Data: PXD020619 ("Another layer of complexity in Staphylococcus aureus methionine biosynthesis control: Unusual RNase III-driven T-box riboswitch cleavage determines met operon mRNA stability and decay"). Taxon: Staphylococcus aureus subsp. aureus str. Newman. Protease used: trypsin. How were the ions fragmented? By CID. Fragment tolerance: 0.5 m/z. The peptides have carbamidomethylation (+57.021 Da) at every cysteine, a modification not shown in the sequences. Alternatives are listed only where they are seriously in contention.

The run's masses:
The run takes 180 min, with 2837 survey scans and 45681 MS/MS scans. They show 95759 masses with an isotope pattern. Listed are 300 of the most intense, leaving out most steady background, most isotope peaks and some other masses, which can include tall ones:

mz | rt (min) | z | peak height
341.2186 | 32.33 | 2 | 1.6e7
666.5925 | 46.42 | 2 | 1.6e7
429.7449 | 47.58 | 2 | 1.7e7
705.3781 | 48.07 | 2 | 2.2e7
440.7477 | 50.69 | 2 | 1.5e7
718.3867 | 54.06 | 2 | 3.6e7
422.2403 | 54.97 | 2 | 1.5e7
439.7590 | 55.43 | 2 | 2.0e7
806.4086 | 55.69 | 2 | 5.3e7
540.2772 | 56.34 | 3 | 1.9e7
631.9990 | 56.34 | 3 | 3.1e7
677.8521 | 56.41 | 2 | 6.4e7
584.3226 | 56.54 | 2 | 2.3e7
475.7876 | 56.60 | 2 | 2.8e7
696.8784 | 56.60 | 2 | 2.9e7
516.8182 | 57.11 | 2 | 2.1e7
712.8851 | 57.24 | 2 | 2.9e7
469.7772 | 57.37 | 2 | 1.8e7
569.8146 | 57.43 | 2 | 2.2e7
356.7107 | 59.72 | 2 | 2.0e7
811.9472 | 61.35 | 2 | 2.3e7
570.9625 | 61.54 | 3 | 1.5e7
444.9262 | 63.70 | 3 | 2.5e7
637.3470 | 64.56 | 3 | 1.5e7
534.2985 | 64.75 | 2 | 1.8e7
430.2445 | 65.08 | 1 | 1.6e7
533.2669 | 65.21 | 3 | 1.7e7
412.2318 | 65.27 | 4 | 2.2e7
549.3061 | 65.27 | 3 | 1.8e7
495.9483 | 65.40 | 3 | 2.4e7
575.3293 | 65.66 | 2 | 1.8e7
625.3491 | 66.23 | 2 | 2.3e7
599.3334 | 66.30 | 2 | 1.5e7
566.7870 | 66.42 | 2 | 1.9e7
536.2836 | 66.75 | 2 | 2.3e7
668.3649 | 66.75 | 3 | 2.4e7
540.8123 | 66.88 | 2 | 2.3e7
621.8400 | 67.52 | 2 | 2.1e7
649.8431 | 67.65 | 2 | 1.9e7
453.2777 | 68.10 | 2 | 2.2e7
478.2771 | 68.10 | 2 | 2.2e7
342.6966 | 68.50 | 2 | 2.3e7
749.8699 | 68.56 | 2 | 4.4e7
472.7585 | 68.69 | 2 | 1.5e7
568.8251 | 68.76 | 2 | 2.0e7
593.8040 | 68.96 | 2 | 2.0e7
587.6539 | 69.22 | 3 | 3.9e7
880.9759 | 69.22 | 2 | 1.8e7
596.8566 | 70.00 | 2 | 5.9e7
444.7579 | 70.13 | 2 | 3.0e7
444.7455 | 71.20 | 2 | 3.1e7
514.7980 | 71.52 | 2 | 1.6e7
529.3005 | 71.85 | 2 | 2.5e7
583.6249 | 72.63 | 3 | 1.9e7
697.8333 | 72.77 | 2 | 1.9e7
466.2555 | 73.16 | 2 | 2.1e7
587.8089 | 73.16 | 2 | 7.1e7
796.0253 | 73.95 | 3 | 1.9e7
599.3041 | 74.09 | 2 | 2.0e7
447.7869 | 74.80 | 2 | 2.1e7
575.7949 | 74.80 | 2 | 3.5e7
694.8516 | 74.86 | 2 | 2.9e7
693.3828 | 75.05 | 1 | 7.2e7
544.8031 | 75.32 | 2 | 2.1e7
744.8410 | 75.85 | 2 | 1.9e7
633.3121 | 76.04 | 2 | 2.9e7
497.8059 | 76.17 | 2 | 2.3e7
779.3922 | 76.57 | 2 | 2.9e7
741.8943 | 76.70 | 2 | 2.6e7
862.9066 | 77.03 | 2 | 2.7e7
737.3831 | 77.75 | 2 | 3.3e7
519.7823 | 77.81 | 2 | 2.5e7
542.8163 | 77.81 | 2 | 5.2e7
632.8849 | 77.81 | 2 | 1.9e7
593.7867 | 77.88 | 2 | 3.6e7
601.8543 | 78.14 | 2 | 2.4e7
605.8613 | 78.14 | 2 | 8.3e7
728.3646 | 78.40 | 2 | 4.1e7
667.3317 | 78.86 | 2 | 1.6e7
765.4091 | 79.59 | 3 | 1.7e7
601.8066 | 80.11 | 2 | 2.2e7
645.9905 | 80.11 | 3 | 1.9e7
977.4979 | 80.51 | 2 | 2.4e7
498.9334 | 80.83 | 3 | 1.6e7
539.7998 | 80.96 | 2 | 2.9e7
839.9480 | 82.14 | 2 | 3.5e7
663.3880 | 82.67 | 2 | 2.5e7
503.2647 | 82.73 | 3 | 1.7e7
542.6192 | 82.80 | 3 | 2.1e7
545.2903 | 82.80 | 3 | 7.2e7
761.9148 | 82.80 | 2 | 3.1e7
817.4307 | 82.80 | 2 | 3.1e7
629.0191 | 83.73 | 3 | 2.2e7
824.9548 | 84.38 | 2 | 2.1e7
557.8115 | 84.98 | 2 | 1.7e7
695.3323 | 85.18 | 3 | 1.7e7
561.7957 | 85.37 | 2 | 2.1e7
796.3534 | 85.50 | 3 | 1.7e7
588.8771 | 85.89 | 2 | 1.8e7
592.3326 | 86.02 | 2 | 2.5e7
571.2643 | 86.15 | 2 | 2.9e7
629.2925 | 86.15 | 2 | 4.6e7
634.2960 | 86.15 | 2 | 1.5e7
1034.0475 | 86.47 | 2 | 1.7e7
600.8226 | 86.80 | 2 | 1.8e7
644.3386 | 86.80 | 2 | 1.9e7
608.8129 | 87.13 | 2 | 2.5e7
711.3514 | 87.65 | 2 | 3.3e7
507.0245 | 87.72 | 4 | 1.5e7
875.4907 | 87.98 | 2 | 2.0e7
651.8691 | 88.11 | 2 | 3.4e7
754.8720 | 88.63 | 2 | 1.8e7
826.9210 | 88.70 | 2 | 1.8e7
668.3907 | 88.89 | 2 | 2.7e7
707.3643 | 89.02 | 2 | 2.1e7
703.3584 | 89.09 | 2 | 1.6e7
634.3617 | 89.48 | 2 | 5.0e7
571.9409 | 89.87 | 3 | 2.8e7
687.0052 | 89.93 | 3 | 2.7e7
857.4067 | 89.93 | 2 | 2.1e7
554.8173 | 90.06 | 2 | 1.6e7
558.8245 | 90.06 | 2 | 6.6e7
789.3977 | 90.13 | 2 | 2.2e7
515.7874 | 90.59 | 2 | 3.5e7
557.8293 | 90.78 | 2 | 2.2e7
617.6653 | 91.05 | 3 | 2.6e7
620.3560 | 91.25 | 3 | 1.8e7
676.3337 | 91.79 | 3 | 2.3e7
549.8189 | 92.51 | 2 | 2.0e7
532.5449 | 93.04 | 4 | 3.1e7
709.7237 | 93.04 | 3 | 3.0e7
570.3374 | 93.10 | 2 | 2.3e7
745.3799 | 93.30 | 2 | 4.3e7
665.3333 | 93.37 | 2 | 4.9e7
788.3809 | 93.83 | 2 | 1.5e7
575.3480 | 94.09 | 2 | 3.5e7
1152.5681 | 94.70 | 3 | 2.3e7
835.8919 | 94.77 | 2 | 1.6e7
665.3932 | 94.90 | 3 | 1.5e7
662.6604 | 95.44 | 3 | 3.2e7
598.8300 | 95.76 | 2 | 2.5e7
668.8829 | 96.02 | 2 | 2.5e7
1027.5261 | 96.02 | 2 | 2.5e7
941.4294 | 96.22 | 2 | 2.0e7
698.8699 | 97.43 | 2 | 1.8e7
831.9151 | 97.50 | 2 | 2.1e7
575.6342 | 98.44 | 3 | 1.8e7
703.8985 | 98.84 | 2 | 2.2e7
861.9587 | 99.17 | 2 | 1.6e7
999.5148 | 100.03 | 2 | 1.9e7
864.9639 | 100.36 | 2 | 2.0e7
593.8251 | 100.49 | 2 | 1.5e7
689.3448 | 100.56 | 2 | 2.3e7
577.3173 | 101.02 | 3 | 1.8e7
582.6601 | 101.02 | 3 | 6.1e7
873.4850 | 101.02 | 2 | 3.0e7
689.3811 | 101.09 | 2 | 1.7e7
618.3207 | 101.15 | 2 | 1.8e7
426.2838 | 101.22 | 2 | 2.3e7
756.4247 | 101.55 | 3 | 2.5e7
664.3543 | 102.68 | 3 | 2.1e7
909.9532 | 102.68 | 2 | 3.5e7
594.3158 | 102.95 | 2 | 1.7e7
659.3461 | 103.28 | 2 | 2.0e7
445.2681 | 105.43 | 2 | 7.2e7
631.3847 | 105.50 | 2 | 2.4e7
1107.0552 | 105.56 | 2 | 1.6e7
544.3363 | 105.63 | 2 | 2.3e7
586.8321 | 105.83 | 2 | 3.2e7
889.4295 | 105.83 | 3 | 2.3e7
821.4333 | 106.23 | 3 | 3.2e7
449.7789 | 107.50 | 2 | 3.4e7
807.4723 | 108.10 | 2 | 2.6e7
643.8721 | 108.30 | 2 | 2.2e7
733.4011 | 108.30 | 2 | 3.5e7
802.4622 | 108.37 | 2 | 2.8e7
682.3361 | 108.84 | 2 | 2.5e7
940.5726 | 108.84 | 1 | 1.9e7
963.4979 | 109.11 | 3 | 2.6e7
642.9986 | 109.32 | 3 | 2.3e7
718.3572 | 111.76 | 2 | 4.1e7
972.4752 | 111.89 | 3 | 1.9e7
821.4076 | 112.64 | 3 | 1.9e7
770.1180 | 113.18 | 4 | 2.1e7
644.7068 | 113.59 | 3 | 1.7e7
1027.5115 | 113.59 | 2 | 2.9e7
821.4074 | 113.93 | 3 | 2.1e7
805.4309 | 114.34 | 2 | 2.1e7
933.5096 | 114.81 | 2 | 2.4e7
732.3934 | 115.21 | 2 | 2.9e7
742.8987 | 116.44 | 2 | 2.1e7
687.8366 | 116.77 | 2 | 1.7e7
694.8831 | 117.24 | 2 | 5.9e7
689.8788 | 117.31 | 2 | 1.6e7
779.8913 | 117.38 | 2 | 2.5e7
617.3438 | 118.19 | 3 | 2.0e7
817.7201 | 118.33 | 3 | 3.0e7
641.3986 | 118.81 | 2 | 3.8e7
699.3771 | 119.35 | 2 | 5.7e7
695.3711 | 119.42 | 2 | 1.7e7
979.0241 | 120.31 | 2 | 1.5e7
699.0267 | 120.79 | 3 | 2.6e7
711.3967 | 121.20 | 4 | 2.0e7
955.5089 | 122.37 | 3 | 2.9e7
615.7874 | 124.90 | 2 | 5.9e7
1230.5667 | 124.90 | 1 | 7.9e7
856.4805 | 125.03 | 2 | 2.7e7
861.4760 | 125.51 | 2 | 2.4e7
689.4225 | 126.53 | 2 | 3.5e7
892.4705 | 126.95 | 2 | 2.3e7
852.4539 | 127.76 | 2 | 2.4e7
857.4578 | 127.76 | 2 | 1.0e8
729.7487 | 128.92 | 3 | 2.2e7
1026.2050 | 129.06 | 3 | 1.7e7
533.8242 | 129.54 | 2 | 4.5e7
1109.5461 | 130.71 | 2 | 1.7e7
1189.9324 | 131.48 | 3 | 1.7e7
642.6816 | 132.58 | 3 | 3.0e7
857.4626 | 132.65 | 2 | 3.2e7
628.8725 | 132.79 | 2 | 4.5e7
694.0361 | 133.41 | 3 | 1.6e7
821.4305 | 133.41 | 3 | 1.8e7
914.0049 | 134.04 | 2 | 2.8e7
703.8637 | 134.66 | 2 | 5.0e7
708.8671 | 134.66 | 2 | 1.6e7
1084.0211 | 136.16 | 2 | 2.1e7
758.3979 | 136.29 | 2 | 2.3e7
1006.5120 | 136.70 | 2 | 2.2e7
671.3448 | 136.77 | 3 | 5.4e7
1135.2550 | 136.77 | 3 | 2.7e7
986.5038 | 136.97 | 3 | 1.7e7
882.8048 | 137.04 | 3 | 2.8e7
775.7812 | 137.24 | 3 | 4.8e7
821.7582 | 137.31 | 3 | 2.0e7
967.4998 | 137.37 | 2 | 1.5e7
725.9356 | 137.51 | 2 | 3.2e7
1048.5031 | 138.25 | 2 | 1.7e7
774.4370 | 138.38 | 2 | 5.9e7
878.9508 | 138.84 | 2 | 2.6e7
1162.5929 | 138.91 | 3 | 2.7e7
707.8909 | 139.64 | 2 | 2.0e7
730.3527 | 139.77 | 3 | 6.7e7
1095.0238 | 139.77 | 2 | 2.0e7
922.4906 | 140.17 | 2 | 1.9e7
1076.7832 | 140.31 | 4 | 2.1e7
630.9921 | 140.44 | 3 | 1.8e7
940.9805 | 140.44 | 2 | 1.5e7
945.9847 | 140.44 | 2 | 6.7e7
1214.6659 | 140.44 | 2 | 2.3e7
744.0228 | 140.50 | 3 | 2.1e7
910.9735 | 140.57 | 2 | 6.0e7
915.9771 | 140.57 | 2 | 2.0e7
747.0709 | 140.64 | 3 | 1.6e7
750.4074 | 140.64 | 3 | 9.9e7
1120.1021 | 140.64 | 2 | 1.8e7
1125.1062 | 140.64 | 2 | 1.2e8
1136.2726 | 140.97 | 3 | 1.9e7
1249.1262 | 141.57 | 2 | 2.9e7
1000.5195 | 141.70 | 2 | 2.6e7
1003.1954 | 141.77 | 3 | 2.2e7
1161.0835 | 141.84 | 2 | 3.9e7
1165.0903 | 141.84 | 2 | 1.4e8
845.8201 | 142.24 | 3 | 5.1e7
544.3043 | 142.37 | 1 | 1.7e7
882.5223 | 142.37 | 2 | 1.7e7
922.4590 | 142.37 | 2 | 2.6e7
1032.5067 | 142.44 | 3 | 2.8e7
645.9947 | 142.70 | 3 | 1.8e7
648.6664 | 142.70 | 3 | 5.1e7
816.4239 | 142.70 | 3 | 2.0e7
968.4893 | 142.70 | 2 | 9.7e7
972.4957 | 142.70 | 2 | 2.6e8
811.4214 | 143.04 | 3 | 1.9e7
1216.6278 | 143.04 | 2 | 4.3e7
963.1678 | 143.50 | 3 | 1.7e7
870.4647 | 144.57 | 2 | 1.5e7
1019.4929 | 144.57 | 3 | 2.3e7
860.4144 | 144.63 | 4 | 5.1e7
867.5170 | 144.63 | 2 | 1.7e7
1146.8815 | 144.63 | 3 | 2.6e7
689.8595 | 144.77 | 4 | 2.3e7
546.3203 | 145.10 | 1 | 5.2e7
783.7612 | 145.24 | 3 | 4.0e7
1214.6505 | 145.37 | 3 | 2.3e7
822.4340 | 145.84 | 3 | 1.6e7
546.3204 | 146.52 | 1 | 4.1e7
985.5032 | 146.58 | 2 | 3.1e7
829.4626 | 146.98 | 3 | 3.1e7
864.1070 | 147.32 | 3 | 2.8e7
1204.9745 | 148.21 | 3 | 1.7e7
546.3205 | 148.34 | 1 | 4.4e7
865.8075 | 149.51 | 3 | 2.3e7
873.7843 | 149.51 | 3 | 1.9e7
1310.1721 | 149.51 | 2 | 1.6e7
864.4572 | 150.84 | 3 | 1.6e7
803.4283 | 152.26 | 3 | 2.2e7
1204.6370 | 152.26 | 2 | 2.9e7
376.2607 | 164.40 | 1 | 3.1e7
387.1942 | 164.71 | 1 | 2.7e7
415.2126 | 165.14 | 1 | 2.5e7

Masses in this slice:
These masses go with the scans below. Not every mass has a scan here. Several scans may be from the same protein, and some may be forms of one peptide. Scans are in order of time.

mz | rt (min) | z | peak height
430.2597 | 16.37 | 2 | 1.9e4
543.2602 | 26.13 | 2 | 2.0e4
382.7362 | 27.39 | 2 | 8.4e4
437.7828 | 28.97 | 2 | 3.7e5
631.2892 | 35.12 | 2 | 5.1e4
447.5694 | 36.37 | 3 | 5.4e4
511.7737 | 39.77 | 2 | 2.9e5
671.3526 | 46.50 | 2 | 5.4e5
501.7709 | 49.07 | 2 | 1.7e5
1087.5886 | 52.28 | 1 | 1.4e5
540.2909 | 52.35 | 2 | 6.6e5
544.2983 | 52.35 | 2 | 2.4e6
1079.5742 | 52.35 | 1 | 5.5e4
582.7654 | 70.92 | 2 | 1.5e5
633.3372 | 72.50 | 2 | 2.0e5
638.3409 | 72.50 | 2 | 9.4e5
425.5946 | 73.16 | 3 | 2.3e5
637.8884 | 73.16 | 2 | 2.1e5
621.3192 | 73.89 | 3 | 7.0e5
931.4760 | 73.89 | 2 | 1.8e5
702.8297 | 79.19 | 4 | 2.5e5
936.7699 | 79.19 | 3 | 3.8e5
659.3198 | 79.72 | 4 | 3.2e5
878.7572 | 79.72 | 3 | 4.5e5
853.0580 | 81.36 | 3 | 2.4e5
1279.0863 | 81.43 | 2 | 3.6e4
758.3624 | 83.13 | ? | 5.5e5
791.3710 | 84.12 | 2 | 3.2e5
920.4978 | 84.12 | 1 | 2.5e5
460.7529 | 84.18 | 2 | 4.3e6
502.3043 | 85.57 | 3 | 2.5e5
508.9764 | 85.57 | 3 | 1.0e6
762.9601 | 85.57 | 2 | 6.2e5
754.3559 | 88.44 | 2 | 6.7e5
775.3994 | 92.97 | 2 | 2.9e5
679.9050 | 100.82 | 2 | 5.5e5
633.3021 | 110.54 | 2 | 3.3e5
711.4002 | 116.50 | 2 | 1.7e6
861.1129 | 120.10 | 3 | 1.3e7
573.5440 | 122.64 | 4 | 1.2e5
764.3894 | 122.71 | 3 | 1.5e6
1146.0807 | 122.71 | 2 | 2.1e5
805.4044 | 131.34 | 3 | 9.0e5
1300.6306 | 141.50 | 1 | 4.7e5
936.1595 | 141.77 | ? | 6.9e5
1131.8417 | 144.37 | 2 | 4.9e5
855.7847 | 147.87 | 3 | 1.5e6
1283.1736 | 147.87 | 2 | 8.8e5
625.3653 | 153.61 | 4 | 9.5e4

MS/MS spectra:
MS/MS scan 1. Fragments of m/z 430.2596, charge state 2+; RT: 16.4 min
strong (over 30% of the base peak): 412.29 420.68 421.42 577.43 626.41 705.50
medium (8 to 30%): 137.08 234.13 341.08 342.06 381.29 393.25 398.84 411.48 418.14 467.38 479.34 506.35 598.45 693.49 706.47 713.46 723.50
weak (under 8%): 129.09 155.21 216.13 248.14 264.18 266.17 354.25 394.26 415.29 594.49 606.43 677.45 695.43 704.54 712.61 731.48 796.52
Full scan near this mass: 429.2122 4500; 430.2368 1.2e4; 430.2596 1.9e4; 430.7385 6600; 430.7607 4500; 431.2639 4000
Hits:
1. R(+10)PEIAQK(+8) [firm]
Fragment annotation: {"y1": 155.21, "b2": 264.18, "y2-NH3": 266.17, "y3": 354.25, "b3": 393.25, "prec-H2O^2": 421.42, "y4": 467.38, "b4": 506.35, "b5": 577.43, "a6": 677.45, "y6": 693.49, "b6": 705.50, "b6 13C": 706.47}

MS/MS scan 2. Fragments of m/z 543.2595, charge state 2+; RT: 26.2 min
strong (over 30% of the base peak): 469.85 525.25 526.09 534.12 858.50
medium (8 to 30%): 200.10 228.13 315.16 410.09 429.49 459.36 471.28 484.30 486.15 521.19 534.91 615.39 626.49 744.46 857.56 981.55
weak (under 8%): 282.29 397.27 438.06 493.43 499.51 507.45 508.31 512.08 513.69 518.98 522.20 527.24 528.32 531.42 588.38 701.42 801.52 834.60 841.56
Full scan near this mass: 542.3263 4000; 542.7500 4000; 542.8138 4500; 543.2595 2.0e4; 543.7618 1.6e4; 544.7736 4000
Hits:
1. NINEMSGGQK(+8) [firm]
Fragment annotation: {"a2": 200.10, "b2": 228.13, "y4": 397.27, "b4": 471.28, "y5": 484.30, "prec-H2O^2": 534.12, "y6": 615.39, "y7": 744.46, "y8-NH3": 841.56, "y8": 858.50}

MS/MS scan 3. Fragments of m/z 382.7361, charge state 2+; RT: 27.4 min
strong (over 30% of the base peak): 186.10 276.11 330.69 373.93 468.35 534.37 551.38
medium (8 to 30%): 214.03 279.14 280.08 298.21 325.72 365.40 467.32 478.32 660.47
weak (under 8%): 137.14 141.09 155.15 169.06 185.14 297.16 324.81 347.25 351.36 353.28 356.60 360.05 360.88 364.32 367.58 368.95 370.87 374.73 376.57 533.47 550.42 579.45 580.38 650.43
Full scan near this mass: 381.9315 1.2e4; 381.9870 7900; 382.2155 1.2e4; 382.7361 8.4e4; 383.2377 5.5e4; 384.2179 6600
Hits:
1. APAGIGIR(+10) [firm]
Fragment annotation: {"a2": 141.09, "b2": 169.06, "y1": 185.14, "b4-H2O": 279.14, "b4": 297.16, "y2": 298.21, "y7^2": 347.25, "prec-H2O^2": 373.93, "b6": 467.32, "y4": 468.35, "y6-NH3": 579.45}

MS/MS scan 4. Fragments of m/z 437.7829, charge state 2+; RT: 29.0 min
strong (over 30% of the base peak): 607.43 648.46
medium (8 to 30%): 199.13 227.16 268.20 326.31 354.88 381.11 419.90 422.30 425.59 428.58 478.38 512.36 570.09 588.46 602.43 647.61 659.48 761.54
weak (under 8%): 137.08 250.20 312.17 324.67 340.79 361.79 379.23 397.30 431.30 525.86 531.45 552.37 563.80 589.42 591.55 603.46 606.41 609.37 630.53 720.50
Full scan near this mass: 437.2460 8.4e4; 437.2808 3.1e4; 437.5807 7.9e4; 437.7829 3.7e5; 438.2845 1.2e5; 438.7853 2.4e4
Hits:
1. IIK(+8)DELK(+8) [firm]
Fragment annotation: {"a2": 199.13, "b2": 227.16, "y2-H2O": 250.20, "y2": 268.20, "y5^2": 324.67, "y3-H2O": 379.23, "y3": 397.30, "b4": 478.38, "y4": 512.36, "b5": 607.43, "y5-H2O": 630.53, "y5": 648.46, "b6": 720.50, "y6": 761.54}

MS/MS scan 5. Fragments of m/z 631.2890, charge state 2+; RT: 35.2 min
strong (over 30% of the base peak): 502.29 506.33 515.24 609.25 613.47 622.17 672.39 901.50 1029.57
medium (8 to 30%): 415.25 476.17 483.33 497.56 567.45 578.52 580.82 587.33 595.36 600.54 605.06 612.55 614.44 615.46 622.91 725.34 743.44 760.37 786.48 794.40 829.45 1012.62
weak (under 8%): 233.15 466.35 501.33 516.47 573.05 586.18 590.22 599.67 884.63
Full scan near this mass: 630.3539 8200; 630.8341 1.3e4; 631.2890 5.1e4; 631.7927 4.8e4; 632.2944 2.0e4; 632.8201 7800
Hits:
1. TMQDNGISTER(+10) [firm]
Fragment annotation: {"b2": 233.15, "y3": 415.25, "b4": 476.17, "y4": 502.29, "y9-H2O^2": 506.33, "y9^2": 515.24, "y10^2": 580.82, "b5": 590.22, "y5": 615.46, "prec-H2O^2": 622.17, "y6": 672.39, "b7-NH3": 743.44, "b7": 760.37, "y7": 786.48, "b8-H2O": 829.45, "y8": 901.50, "y9": 1029.57}

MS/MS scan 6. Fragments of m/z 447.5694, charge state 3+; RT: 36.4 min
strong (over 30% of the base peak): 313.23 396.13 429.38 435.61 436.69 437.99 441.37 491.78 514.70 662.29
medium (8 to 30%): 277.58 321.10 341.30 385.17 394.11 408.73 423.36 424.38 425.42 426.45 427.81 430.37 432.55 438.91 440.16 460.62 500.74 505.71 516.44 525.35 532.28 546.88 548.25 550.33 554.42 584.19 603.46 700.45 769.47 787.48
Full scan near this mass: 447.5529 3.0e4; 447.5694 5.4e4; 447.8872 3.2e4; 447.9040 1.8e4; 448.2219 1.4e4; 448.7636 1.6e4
Hits:
1. FTK(+8)EDASIQGAR(+10) [firm]
Fragment annotation: {"y3": 313.23, "b3 or b7-H2O^2": 385.17, "y4-H2O": 423.36, "y4": 441.37, "b9^2": 514.70, "y10^2": 546.88, "y5": 554.42, "b6": 700.45, "b7": 787.48}

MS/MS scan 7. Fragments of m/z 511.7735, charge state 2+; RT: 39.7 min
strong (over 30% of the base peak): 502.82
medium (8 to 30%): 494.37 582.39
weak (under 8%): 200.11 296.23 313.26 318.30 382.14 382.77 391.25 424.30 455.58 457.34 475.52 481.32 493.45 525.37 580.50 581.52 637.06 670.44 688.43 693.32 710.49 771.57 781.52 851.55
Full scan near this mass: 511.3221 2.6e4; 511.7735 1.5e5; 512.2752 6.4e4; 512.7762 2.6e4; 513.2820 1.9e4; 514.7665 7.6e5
Hits:
1. QIAQTYYK(+8) [firm]
Fragment annotation: {"y2": 318.30, "y6^2": 391.25, "b4-NH3": 424.30, "y3": 481.32, "prec-H2O^2": 502.82, "y4": 582.39, "y5": 710.49, "y6": 781.52}

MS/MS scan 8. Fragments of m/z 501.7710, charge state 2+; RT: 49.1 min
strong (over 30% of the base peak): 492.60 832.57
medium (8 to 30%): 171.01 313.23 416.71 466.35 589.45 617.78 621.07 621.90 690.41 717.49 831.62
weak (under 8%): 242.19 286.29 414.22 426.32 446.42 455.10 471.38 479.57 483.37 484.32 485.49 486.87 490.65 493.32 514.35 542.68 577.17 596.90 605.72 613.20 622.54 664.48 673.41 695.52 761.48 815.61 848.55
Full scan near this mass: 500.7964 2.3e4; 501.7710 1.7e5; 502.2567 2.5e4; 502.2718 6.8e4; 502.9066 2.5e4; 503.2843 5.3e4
Hits:
1. AVDQYLASK(+8) [firm]
Fragment annotation: {"b2": 171.01, "y2": 242.19, "b3": 286.29, "y3": 313.23, "b4": 414.22, "y7^2": 416.71, "y4": 426.32, "y8^2": 466.35, "prec-H2O^2": 492.60, "b5": 577.17, "y5": 589.45, "b6-NH3": 673.41, "b6": 690.41, "y6": 717.49, "b7": 761.48, "y7": 832.57, "b8": 848.55}

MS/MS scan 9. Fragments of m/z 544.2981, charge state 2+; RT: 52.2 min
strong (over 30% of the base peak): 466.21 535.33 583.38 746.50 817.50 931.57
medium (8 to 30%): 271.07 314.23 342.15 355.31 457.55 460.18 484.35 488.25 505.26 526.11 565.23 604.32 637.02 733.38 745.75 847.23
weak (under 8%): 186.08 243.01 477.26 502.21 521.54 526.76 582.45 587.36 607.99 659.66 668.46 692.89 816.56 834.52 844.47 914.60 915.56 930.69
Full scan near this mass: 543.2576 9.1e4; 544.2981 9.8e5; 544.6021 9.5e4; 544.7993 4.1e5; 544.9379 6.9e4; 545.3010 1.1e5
Hits:
1. GVNAYVETVK(+8) [firm]
Fragment annotation: {"b3": 271.07, "a4": 314.23, "b4": 342.15, "y3": 355.31, "y8^2": 466.21, "a5": 477.26, "y4": 484.35, "b5-NH3": 488.25, "b5": 505.26, "prec-H2O^2": 535.33, "y5": 583.38, "b6-NH3": 587.36, "b6": 604.32, "b7": 733.38, "y6": 746.50, "b8-H2O": 816.56, "y7": 817.50, "b8": 834.52, "y8-NH3": 914.60, "y8": 931.57}

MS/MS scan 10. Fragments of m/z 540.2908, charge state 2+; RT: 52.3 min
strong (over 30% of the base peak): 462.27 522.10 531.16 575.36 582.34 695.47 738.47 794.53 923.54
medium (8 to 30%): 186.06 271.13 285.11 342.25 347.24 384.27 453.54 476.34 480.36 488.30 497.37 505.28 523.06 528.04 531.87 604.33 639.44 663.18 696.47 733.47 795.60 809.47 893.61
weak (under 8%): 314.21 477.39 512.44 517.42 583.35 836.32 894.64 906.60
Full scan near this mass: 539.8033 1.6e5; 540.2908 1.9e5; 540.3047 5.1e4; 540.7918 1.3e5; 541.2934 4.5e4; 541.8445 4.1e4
Compared with scan 9, the neutral mass is about 8.01 Da lighter. Shared peaks include that scan's b3, b4, b5, b6 and b7. Shifted by that mass: that scan's y3 to 347.24, y4 to 476.34, y5 to 575.36, y6 to 738.47, y7 to 809.47.
Hits:
1. GVNAYVETVK [firm]
Fragment annotation: {"b3": 271.13, "a4": 314.21, "b4": 342.25, "y3": 347.24, "y8^2": 462.27, "y4": 476.34, "y4 13C": 477.39, "b5-NH3": 488.30, "b5": 505.28, "prec-H2O^2": 531.16, "y5": 575.36, "b6": 604.33, "b7": 733.47, "y6": 738.47, "y7": 809.47, "y8-NH3": 906.60, "y8": 923.54}

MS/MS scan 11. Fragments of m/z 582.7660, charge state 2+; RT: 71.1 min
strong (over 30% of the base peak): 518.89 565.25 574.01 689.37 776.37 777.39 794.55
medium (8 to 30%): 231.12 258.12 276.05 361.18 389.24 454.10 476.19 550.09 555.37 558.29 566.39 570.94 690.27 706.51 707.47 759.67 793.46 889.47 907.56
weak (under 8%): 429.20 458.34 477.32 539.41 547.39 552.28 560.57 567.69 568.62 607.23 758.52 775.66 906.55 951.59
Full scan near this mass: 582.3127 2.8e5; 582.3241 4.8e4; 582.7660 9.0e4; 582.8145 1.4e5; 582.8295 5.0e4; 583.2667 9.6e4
Hits:
1. GAFISMEDER(+10) [firm]
Fragment annotation: {"b3-H2O": 258.12, "b3": 276.05, "a4": 361.18, "b4": 389.24, "y3": 429.20, "b5-H2O": 458.34, "b5": 476.19, "b5 13C": 477.32, "y8^2": 518.89, "y4": 558.29, "prec-H2O^2": 574.01, "b6": 607.23, "y5": 689.37, "y5 13C": 690.27, "y6": 776.37, "y6 13C": 777.39, "y7": 889.47}

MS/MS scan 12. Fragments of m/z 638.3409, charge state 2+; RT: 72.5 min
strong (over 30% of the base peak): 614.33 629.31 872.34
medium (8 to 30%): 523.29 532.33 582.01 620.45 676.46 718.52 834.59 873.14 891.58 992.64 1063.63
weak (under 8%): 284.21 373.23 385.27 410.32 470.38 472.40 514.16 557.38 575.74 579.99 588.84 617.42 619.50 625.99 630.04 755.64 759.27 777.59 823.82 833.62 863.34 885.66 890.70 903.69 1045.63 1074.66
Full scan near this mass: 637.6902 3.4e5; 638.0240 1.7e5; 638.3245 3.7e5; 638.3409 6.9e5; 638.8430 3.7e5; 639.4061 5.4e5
Hits:
1. VLATGGTGFVGMR(+10) [firm]
Fragment annotation: {"b3": 284.21, "y3": 373.23, "b4": 385.27, "y4": 472.40, "y11-H2O^2": 523.29, "y11^2": 532.33, "y12^2": 588.84, "y5": 619.50, "prec-H2O^2": 629.31, "y6": 676.46, "y7": 777.59, "y8": 834.59, "b10-H2O": 885.66, "y9": 891.58, "b10": 903.69, "y10": 992.64, "y11-H2O": 1045.63, "y11": 1063.63, "b12-NH3": 1074.66}

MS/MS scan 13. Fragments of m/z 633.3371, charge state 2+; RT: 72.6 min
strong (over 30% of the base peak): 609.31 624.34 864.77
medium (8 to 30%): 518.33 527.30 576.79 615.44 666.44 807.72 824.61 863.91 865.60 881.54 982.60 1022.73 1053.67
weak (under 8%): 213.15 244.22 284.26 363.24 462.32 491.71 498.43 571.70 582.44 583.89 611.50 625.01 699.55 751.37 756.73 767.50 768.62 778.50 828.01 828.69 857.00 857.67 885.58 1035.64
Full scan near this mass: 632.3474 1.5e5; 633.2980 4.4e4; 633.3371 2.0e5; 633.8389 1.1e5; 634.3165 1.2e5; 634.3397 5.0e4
Compared with scan 12, the neutral mass is about 10.01 Da lighter. Recurring here: scan 12's b3. Shifted by that mass: that scan's y3 to 363.24, y4 to 462.32, y5 to 609.31, y6 to 666.44, y7 to 767.50.
Hits:
1. VLATGGTGFVGMR [firm]
Fragment annotation: {"b2": 213.15, "b3": 284.26, "y3": 363.24, "y4": 462.32, "y11-H2O^2": 518.33, "y11^2": 527.30, "b7-H2O": 582.44, "y12^2": 583.89, "y5": 609.31, "prec-H2O^2": 624.34, "y6": 666.44, "y7": 767.50, "y8": 824.61, "y9": 881.54, "b10-H2O": 885.58, "y10": 982.60, "y11-H2O": 1035.64, "y11": 1053.67}

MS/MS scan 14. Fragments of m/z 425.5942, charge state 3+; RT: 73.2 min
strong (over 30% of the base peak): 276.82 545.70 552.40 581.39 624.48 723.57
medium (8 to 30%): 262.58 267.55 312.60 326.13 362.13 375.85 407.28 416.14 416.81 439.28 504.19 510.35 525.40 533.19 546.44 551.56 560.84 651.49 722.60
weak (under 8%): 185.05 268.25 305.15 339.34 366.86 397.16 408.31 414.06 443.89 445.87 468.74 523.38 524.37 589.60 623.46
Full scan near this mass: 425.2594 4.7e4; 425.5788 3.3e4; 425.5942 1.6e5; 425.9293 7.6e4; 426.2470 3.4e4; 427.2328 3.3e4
Hits:
1. R(+10)GQSLVVWAIK(+8) [firm]
Fragment annotation: {"y2": 268.25, "b5^2": 276.82, "b6^2": 326.13, "y3": 339.34, "y6^2": 362.13, "b7-H2O^2": 366.86, "b7^2": 375.85, "b4": 439.28, "y4": 525.40, "b5": 552.40, "b10^2": 560.84, "y5": 624.48, "b6": 651.49, "y6": 723.57}

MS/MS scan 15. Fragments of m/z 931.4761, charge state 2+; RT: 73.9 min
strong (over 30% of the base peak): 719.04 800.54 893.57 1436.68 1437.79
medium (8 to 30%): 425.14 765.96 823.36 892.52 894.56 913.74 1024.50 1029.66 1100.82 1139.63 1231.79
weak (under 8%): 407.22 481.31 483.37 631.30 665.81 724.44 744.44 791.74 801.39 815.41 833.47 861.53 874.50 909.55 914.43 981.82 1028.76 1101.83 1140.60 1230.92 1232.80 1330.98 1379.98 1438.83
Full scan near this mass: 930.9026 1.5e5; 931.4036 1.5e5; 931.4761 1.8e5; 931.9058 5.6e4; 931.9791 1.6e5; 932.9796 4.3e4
Hits:
1. TDDAEVMAK(+8)PAIEGIQR(+10) [firm]
Fragment annotation: {"y4": 483.37, "b6": 631.30, "b14^2": 719.04, "b7-H2O": 744.44, "y14^2": 765.96, "b8-H2O": 815.41, "y15^2": 823.36, "b8": 833.47, "y8": 893.57, "y8 13C": 894.56, "y9": 1029.66, "y10": 1100.82, "y10 13C": 1101.83, "y11": 1231.79, "b14": 1436.68, "b14 13C": 1437.79}

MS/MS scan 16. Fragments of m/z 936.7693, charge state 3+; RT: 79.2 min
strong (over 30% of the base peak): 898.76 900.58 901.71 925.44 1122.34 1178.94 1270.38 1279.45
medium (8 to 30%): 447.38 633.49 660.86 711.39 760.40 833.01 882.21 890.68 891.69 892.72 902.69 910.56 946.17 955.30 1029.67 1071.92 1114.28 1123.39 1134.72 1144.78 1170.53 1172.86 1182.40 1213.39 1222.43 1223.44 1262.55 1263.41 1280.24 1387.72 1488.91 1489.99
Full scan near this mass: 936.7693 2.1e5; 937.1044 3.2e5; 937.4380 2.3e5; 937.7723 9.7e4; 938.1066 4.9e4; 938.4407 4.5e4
Hits:
1. DK(+8)NSITNESHWTNEDEPGLSVYEK(+8) [firm]
Fragment annotation: {"y3": 447.38, "y5": 633.49, "b11^2": 660.86, "b12^2": 711.39, "b14^2": 833.01, "b15^2": 890.68, "y23^3": 898.76, "y8": 900.58, "y8 13C": 901.71, "b8": 910.56, "b16-H2O^2": 946.17, "b16^2": 955.30, "y9": 1029.67, "y18^2": 1071.92, "y19^2": 1122.34, "b10": 1134.72, "y10": 1144.78, "b21-H2O^2": 1172.86, "y20^2": 1178.94, "y21-H2O^2": 1213.39, "y21^2": 1222.43, "y22-H2O^2": 1270.38, "y22^2": 1279.45, "y12": 1387.72, "y13": 1488.91, "y13 13C": 1489.99}

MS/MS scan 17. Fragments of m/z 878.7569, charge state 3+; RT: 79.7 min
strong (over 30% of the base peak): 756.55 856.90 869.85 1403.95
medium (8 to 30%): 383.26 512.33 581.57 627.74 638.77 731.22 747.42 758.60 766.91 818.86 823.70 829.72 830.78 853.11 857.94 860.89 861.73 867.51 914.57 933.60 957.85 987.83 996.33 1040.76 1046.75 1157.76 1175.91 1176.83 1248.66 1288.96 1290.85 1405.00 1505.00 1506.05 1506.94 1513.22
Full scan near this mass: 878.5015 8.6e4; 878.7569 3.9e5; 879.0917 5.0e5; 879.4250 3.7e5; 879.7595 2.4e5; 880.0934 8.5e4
Hits:
1. MK(+8)QQNYINETQYQQAMSQLNR(+10) [good]
Fragment annotation: {"y5": 627.74, "b5": 638.77, "y6": 758.60, "y7": 829.72, "b7": 914.57, "y8": 957.85, "b9": 1157.76, "y10": 1248.66}

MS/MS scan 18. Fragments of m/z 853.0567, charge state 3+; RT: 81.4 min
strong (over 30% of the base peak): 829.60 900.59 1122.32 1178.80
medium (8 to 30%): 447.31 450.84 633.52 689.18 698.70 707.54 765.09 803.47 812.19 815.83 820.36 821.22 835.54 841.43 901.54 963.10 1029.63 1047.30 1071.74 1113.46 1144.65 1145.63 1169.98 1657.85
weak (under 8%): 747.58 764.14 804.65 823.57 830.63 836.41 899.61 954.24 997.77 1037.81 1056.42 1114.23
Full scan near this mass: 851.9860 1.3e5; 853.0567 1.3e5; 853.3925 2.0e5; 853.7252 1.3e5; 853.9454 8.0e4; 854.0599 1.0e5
Compared with scan 16, this peptide measures about 251.14 Da lighter. Recurring here: that scan's y3, y5, y8, y9, y10, y18^2, y19^2 and y20^2. Shifted by that mass, divided by the ion's charge: that scan's b14^2 to 707.54 (b12^2 here), b15^2 to 765.09 (b13^2 here), b16^2 to 829.60 (b14^2 here).
Hits:
1. NSITNESHWTNEDEPGLSVYEK(+8) [good]
Fragment annotation: {"y3": 447.31, "y8^2": 450.84, "y5": 633.52, "b12^2": 707.54, "b13^2": 765.09, "y7": 803.47, "y7 13C": 804.65, "b14-H2O^2": 820.36, "b14^2": 829.60, "y8": 900.59, "y8 13C": 901.54, "b17-H2O^2": 954.24, "b17^2": 963.10, "y9": 1029.63, "b19-H2O^2": 1047.30, "b19^2": 1056.42, "y18^2": 1071.74, "y19^2": 1122.32, "y10": 1144.65, "y10 13C": 1145.63, "y20^2": 1178.80, "b14 or y14-NH3": 1657.85}

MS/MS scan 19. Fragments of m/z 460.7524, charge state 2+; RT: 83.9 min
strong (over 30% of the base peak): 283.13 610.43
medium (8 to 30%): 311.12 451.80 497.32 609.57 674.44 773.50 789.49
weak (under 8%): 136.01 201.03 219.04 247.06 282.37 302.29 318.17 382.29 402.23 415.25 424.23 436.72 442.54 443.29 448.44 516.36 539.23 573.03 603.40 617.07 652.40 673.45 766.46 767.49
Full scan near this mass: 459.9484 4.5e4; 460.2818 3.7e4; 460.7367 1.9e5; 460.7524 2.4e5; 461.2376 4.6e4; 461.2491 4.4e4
Hits:
1. FYLDLNK(+8) [firm]
Fragment annotation: {"Imm-Y": 136.01, "a2": 283.13, "b2": 311.12, "y3": 382.29, "b3": 424.23, "prec-H2O^2": 451.80, "y4": 497.32, "b4": 539.23, "y5": 610.43, "b5": 652.40, "b6": 766.46, "y6": 773.50}

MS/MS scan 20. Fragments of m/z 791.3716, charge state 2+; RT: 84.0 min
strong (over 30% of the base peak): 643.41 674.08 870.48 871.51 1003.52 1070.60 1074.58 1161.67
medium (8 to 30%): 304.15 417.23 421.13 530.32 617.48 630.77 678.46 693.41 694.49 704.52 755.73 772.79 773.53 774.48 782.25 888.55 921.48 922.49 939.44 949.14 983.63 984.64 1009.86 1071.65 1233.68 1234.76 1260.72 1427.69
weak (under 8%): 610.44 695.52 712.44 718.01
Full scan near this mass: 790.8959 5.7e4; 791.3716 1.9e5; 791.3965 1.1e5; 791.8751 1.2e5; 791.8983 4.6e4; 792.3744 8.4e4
Hits:
1. SSFVSADNMPEYVK(+8) [firm]
Fragment annotation: {"b3-H2O": 304.15, "y3": 417.23, "b4": 421.13, "y11^2": 630.77, "y5": 643.41, "y12^2": 704.52, "y6": 774.48, "prec-H2O^2": 782.25, "y7": 888.55, "b9-H2O": 921.48, "b9-NH3": 922.49, "b9": 939.44, "y8": 1003.52, "y9": 1074.58, "y10": 1161.67, "y11": 1260.72, "b13": 1427.69}

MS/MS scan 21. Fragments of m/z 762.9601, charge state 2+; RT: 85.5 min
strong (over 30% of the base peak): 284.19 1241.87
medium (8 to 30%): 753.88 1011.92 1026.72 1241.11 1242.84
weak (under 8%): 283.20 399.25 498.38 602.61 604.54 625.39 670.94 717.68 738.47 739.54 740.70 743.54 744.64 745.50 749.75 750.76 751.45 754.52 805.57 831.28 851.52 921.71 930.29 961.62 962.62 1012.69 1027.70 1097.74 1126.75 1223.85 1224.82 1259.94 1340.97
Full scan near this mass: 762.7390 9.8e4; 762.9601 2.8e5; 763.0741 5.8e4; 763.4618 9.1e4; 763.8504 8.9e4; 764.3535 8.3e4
Hits:
1. R(+10)VPQIPLNVVDVR(+10) [firm]
Fragment annotation: {"y2": 284.19, "y3": 399.25, "y4": 498.38, "b5": 604.54, "prec-H2O^2": 753.88, "y8": 921.71, "b10": 1126.75, "b11-H2O": 1223.85, "b11": 1241.87, "y11": 1259.94}

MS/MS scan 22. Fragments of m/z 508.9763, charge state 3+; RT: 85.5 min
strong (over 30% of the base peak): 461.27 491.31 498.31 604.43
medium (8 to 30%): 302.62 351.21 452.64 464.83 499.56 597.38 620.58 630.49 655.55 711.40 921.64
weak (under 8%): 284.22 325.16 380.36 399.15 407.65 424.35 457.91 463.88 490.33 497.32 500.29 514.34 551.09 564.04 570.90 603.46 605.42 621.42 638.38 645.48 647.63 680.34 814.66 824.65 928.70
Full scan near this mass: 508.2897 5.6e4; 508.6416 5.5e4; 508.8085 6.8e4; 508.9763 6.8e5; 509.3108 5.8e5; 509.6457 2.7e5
Same neutral mass as scan 21, in a different charge state and at about the same time. Recurring here: that scan's b5, y2, y3, y4 and y8.
Hits:
1. R(+10)VPQIPLNVVDVR(+10) [firm]
Fragment annotation: {"y2": 284.22, "b5^2": 302.62, "b6^2": 351.21, "y3": 399.15, "y8^2": 461.27, "b8^2": 464.83, "b4": 491.31, "y4": 498.31, "b9^2": 514.34, "b10^2": 564.04, "y5": 597.38, "b5": 604.43, "b5 13C": 605.42, "y11^2": 630.49, "y6": 711.40, "b7": 814.66, "y7": 824.65, "y8": 921.64, "b8": 928.70}

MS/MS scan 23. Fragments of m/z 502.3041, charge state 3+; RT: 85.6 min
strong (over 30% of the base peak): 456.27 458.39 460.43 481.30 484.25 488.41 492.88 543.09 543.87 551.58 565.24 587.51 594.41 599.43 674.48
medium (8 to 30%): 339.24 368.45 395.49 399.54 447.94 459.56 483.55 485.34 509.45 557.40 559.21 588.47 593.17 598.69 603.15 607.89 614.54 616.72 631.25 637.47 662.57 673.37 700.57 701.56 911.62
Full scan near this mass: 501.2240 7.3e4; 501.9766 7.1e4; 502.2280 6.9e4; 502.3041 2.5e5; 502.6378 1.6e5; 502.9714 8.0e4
Hits:
1. RVPQIPLNVVDVR [firm]
Fragment annotation: {"y8^2": 456.27, "b4": 481.30, "y4": 488.41, "b9^2": 509.45, "b10^2": 559.21, "y5": 587.51, "b5": 594.41, "b11^2 or y11-H2O^2": 616.72, "y6": 701.56, "y8": 911.62}

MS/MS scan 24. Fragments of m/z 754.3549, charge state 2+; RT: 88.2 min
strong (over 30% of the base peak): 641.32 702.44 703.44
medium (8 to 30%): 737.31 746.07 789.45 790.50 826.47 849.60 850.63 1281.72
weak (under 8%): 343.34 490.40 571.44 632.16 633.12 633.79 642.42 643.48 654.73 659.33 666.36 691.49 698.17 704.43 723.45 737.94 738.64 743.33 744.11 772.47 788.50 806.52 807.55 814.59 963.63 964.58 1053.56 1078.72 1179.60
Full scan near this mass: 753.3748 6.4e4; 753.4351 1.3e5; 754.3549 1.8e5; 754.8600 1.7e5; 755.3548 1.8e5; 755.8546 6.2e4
Hits:
1. LSETNNFPDFTGR(+10) [firm]
Fragment annotation: {"y3": 343.34, "y4": 490.40, "b6-H2O": 641.32, "b6": 659.33, "y12^2": 698.17, "y6": 702.44, "b7-H2O": 788.50, "b7-NH3": 789.45, "b7": 806.52, "y7": 849.60, "y8": 963.63}

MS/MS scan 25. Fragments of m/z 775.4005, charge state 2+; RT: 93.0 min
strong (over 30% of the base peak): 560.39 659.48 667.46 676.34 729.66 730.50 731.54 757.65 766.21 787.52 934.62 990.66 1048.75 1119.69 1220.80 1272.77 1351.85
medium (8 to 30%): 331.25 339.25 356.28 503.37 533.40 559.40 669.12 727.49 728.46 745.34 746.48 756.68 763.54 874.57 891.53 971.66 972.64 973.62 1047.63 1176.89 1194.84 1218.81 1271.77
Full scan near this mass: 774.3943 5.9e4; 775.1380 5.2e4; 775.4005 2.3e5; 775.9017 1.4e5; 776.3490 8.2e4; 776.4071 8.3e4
Hits:
1. VVMTANFGAVGFSNK(+8) [firm]
Fragment annotation: {"y3-NH3": 339.25, "y3": 356.28, "y4": 503.37, "y5": 560.39, "y6": 659.48, "y13^2": 676.34, "y7": 730.50, "y7 13C": 731.54, "b7": 763.54, "prec-H2O^2": 766.21, "y8": 787.52, "b9-NH3": 874.57, "b9": 891.53, "y9": 934.62, "b10-H2O": 972.64, "b10": 990.66, "b11": 1047.63, "y10": 1048.75, "y11": 1119.69, "b12": 1194.84, "y12": 1220.80, "y13": 1351.85}

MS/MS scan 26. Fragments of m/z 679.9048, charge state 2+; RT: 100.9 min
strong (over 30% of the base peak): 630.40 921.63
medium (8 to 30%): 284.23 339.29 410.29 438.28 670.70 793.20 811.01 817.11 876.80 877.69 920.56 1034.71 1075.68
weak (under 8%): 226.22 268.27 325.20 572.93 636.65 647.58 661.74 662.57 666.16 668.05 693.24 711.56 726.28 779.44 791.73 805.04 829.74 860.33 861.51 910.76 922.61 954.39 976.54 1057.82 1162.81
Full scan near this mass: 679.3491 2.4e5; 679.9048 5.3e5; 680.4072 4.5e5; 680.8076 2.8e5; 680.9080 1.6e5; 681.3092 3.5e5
Against scan 21, the neutral mass is about 166.11 Da lighter. Recurring here: that scan's y2 and y8. Moved by the same mass: that scan's b5 to 438.28 (b4 here), b11 to 1075.68 (b10 here).
Hits:
1. VPQIPLNVVDVR(+10) [firm]
Fragment annotation: {"y2": 284.23, "b3": 325.20, "a4": 410.29, "b4": 438.28, "y10-H2O^2": 572.93, "y11^2": 630.40, "prec-H2O^2": 670.70, "y6": 711.56, "y8": 921.63, "y8 13C": 922.61, "y9": 1034.71, "b10": 1075.68, "y10": 1162.81}

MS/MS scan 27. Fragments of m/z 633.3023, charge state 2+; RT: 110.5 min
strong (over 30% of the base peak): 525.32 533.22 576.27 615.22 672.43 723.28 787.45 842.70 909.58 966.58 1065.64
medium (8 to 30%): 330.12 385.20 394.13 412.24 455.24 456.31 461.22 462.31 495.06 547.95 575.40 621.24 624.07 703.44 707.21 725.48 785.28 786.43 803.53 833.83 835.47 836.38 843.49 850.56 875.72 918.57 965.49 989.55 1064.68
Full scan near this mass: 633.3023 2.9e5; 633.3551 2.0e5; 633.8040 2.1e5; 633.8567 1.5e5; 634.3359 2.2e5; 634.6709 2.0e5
Hits:
1. EFAMDFIEQK(+8) [firm]
Fragment annotation: {"b3-H2O": 330.12, "y3": 412.24, "b4-H2O": 461.22, "y4": 525.32, "b5-H2O": 576.27, "y5": 672.43, "b6-H2O": 723.28, "y6": 787.45, "b7-H2O": 836.38, "y7": 918.57, "b8-H2O": 965.49, "y8": 989.55}

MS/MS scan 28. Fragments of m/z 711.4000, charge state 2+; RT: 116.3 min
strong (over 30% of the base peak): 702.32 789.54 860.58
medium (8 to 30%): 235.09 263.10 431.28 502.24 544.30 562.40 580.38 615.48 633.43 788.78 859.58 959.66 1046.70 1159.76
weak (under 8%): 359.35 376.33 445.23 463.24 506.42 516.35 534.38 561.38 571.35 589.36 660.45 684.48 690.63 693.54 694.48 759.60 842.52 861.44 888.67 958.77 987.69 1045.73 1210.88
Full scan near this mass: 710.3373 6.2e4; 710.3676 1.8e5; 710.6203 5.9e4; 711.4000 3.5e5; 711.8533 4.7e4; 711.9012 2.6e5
Hits:
1. YVLSVASPVFFGK(+8) [firm]
Fragment annotation: {"a2": 235.09, "b2": 263.10, "y3": 359.35, "b3": 376.33, "b4-H2O": 445.23, "b4": 463.24, "y4": 506.42, "a5": 534.38, "b5-H2O": 544.30, "b5": 562.40, "y11^2": 580.38, "b6-H2O": 615.48, "b6": 633.43, "y6-H2O": 684.48, "y7": 789.54, "y8-H2O": 842.52, "y8": 860.58, "y8 13C": 861.44, "a9": 888.67, "y9": 959.66, "b10-H2O": 1045.73, "y10": 1046.70, "y11": 1159.76, "b11": 1210.88}

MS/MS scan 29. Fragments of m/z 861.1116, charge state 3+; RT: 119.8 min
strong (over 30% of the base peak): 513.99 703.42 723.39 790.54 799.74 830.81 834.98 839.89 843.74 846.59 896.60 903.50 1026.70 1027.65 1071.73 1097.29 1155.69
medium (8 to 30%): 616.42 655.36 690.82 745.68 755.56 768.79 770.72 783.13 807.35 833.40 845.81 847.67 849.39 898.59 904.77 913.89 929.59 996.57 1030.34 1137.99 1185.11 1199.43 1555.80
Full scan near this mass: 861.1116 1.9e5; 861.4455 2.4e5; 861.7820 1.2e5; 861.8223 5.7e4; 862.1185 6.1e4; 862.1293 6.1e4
Hits: none found

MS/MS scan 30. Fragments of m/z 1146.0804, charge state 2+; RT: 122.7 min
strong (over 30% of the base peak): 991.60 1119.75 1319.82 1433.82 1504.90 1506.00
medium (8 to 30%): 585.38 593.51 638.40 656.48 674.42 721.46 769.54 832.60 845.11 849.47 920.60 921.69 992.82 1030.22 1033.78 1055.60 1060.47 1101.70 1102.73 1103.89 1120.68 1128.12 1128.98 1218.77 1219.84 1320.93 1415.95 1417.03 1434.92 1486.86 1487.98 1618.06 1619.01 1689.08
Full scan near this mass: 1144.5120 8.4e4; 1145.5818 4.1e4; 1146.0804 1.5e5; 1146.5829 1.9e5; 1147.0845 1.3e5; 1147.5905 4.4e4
Hits:
1. MTGLAEAIANTVQAAQQHDSVK(+8) [firm]
Fragment annotation: {"b6-H2O": 585.38, "y5": 593.51, "b7-H2O": 656.48, "b7": 674.42, "y6": 721.46, "b8-H2O": 769.54, "y7-NH3": 832.60, "y16^2": 845.11, "y7": 849.47, "y8": 920.60, "y8 13C": 921.69, "y9": 991.60, "y20^2": 1030.22, "b11-H2O": 1055.60, "y10-H2O": 1101.70, "y10-NH3": 1102.73, "y10-NH3 13C": 1103.89, "y10": 1119.75, "y10 13C": 1120.68, "y11": 1218.77, "y11 13C": 1219.84, "y12": 1319.82, "y12 13C": 1320.93, "y13": 1433.82, "y13 13C": 1434.92, "y14-H2O": 1486.86, "y14": 1504.90, "y14 13C": 1506.00, "y15": 1618.06, "y15 13C": 1619.01, "y16": 1689.08}

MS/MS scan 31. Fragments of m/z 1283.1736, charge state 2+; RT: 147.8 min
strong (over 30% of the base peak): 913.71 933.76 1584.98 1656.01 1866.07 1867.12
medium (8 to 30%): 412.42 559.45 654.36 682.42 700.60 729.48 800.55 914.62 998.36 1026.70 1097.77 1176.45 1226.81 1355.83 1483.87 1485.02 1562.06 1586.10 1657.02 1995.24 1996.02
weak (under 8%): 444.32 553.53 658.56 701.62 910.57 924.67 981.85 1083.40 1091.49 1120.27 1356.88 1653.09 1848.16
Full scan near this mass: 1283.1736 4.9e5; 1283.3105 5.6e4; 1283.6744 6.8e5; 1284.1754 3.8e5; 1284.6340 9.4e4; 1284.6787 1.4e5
Hits:
1. TLLGWEPIATQEEAILAAVDSMAK(+8) [firm]
Fragment annotation: {"y4": 444.32, "b5-H2O": 553.53, "y5": 559.45, "y6": 658.56, "b6-H2O": 682.42, "b6": 700.60, "b6 13C": 701.62, "y7": 729.48, "y8": 800.55, "b8": 910.57, "y9": 913.71, "y9 13C": 914.62, "y18-H2O^2": 924.67, "y18^2": 933.76, "b9": 981.85, "y19^2": 998.36, "y10": 1026.70, "y20^2": 1091.49, "y11": 1097.77, "y22^2": 1176.45, "y12": 1226.81, "y13": 1355.83, "y13 13C": 1356.88, "y14": 1483.87, "y14 13C": 1485.02, "y15": 1584.98, "y15 13C": 1586.10, "b15": 1653.09, "y16": 1656.01, "y16 13C": 1657.02, "y18-H2O": 1848.16, "y18": 1866.07, "y18 13C": 1867.12, "y19": 1995.24}

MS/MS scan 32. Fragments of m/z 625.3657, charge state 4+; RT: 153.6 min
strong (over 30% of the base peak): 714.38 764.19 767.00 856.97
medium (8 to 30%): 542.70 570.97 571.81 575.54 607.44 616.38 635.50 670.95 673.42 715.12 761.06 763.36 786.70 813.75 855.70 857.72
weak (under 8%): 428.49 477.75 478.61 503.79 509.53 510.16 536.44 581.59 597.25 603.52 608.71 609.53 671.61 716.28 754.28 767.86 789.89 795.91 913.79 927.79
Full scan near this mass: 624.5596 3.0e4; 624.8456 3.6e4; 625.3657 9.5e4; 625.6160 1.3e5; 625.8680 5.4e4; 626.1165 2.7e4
Hits:
1. ISPFDILSVVSALEIILTEHR(+10)K(+8) [good]
Fragment annotation: {"y14^3": 542.70, "b11-H2O^2": 570.97, "y10^2": 635.50, "y11^2": 670.95, "b6": 673.42, "y12^2": 714.38, "y13^2": 764.19, "y20^3": 767.00, "y14^2": 813.75, "y15^2": 856.97, "y16^2": 913.79}

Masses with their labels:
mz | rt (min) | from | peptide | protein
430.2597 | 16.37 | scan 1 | R(+10)PEIAQK(+8) | Oxidoreductase family protein (A0A0H3K658)
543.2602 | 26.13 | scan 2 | NINEMSGGQK(+8) | potA
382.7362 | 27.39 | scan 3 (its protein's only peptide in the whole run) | APAGIGIR(+10) | Uncharacterized protein (A0AA40JRE8) (rests on one peptide)
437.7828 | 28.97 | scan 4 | IIK(+8)DELK(+8) | Aminotransferase, class V (A0A0H3K8Z8)
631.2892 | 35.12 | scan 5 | TMQDNGISTER(+10) | Oxidoreductase family protein (A0A0H3K658)
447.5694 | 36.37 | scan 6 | FTK(+8)EDASIQGAR(+10) | gltD
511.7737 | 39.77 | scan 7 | QIAQTYYK(+8) | Aminotransferase, class V (A0A0H3K8Z8)
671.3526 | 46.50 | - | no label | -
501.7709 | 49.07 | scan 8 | AVDQYLASK(+8) | gltD
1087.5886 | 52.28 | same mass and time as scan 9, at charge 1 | GVNAYVETVK(+8) | Aminotransferase, class V (A0A0H3K8Z8)
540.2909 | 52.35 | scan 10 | GVNAYVETVK | Aminotransferase, class V (A0A0H3K8Z8)
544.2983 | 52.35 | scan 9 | GVNAYVETVK(+8) | Aminotransferase, class V (A0A0H3K8Z8)
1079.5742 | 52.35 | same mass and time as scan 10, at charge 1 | GVNAYVETVK | Aminotransferase, class V (A0A0H3K8Z8)
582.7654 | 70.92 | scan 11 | GAFISMEDER(+10) | mgt
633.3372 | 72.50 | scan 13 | VLATGGTGFVGMR | Oxidoreductase family protein (A0A0H3K658)
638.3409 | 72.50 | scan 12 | VLATGGTGFVGMR(+10) | Oxidoreductase family protein (A0A0H3K658)
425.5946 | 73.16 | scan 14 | R(+10)GQSLVVWAIK(+8) | gltD
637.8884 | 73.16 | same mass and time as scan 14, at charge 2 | R(+10)GQSLVVWAIK(+8) | gltD
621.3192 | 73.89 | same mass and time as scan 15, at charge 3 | TDDAEVMAK(+8)PAIEGIQR(+10) | Oxidoreductase family protein (A0A0H3K658)
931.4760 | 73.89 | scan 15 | TDDAEVMAK(+8)PAIEGIQR(+10) | Oxidoreductase family protein (A0A0H3K658)
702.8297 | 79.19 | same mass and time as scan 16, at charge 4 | DK(+8)NSITNESHWTNEDEPGLSVYEK(+8) | Oxidoreductase family protein (A0A0H3K658)
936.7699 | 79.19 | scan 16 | DK(+8)NSITNESHWTNEDEPGLSVYEK(+8) | Oxidoreductase family protein (A0A0H3K658)
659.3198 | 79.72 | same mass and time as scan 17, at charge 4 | MK(+8)QQNYINETQYQQAMSQLNR(+10) | mgt
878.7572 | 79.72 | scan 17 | MK(+8)QQNYINETQYQQAMSQLNR(+10) | mgt
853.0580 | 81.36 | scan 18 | NSITNESHWTNEDEPGLSVYEK(+8) | Oxidoreductase family protein (A0A0H3K658)
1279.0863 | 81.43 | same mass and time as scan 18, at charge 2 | NSITNESHWTNEDEPGLSVYEK(+8) | Oxidoreductase family protein (A0A0H3K658)
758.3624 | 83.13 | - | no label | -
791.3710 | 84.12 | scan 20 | SSFVSADNMPEYVK(+8) | mgt
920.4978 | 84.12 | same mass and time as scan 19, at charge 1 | FYLDLNK(+8) | Aminotransferase, class V (A0A0H3K8Z8)
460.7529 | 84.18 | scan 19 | FYLDLNK(+8) | Aminotransferase, class V (A0A0H3K8Z8)
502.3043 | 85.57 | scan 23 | RVPQIPLNVVDVR | Oxidoreductase family protein (A0A0H3K658)
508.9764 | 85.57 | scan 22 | R(+10)VPQIPLNVVDVR(+10) | Oxidoreductase family protein (A0A0H3K658)
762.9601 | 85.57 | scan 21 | R(+10)VPQIPLNVVDVR(+10) | Oxidoreductase family protein (A0A0H3K658)
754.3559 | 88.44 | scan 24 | LSETNNFPDFTGR(+10) | gltD
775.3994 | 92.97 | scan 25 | VVMTANFGAVGFSNK(+8) | Oxidoreductase family protein (A0A0H3K658)
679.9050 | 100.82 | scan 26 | VPQIPLNVVDVR(+10) | Oxidoreductase family protein (A0A0H3K658)
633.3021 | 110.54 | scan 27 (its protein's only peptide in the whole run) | EFAMDFIEQK(+8) | isochorismate synthase (A0A0H3KFK7) (rests on one peptide)
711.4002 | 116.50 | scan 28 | YVLSVASPVFFGK(+8) | Oxidoreductase family protein (A0A0H3K658)
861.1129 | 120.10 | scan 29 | no label | -
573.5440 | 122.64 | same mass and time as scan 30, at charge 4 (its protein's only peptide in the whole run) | MTGLAEAIANTVQAAQQHDSVK(+8) | Phenol-soluble modulin beta 2 (A0A0H3KSC6) (rests on one peptide)
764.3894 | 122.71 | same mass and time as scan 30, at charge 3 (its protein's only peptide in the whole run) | MTGLAEAIANTVQAAQQHDSVK(+8) | Phenol-soluble modulin beta 2 (A0A0H3KSC6) (rests on one peptide)
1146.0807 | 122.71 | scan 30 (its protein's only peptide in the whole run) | MTGLAEAIANTVQAAQQHDSVK(+8) | Phenol-soluble modulin beta 2 (A0A0H3KSC6) (rests on one peptide)
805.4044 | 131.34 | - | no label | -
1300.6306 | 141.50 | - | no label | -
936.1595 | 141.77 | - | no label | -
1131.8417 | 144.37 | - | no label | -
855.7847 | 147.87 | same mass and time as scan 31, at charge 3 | TLLGWEPIATQEEAILAAVDSMAK(+8) | Oxidoreductase family protein (A0A0H3K658)
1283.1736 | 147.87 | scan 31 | TLLGWEPIATQEEAILAAVDSMAK(+8) | Oxidoreductase family protein (A0A0H3K658)
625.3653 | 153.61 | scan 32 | ISPFDILSVVSALEIILTEHR(+10)K(+8) | Aminotransferase, class V (A0A0H3K8Z8)

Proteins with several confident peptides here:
- Scans 1, 5, 12, 13, 15, 16, 18, 21, 22, 23, 25, 26, 28 and 31: 11 peptides of Oxidoreductase family protein (NWMN_0321, A0A0H3K658). These scans cover residues 5-17, 45-55, 78-107, 120-158, 214-226, 267-273 and 314-337 of its 341 residues.
- Scans 4, 7, 9, 10, 19 and 32: 5 peptides of Aminotransferase, class V (NWMN_1616, A0A0H3K8Z8). These scans cover residues 96-103, 224-230, 251-260, 313-319 and 346-367 of its 386 residues.
- Scans 6, 8, 14 and 24: 4 peptides of Glutamate synthase, small subunit (gltD, A0A0H3K6D0). These scans cover residues 34-45, 92-104, 458-468 and 476-484 of its 487 residues.
- Scans 11, 17 and 20: 3 peptides of Monofunctional glycosyltransferase (mgt, A6QI56). These scans cover residues 80-103 and 249-269 of its 269 residues.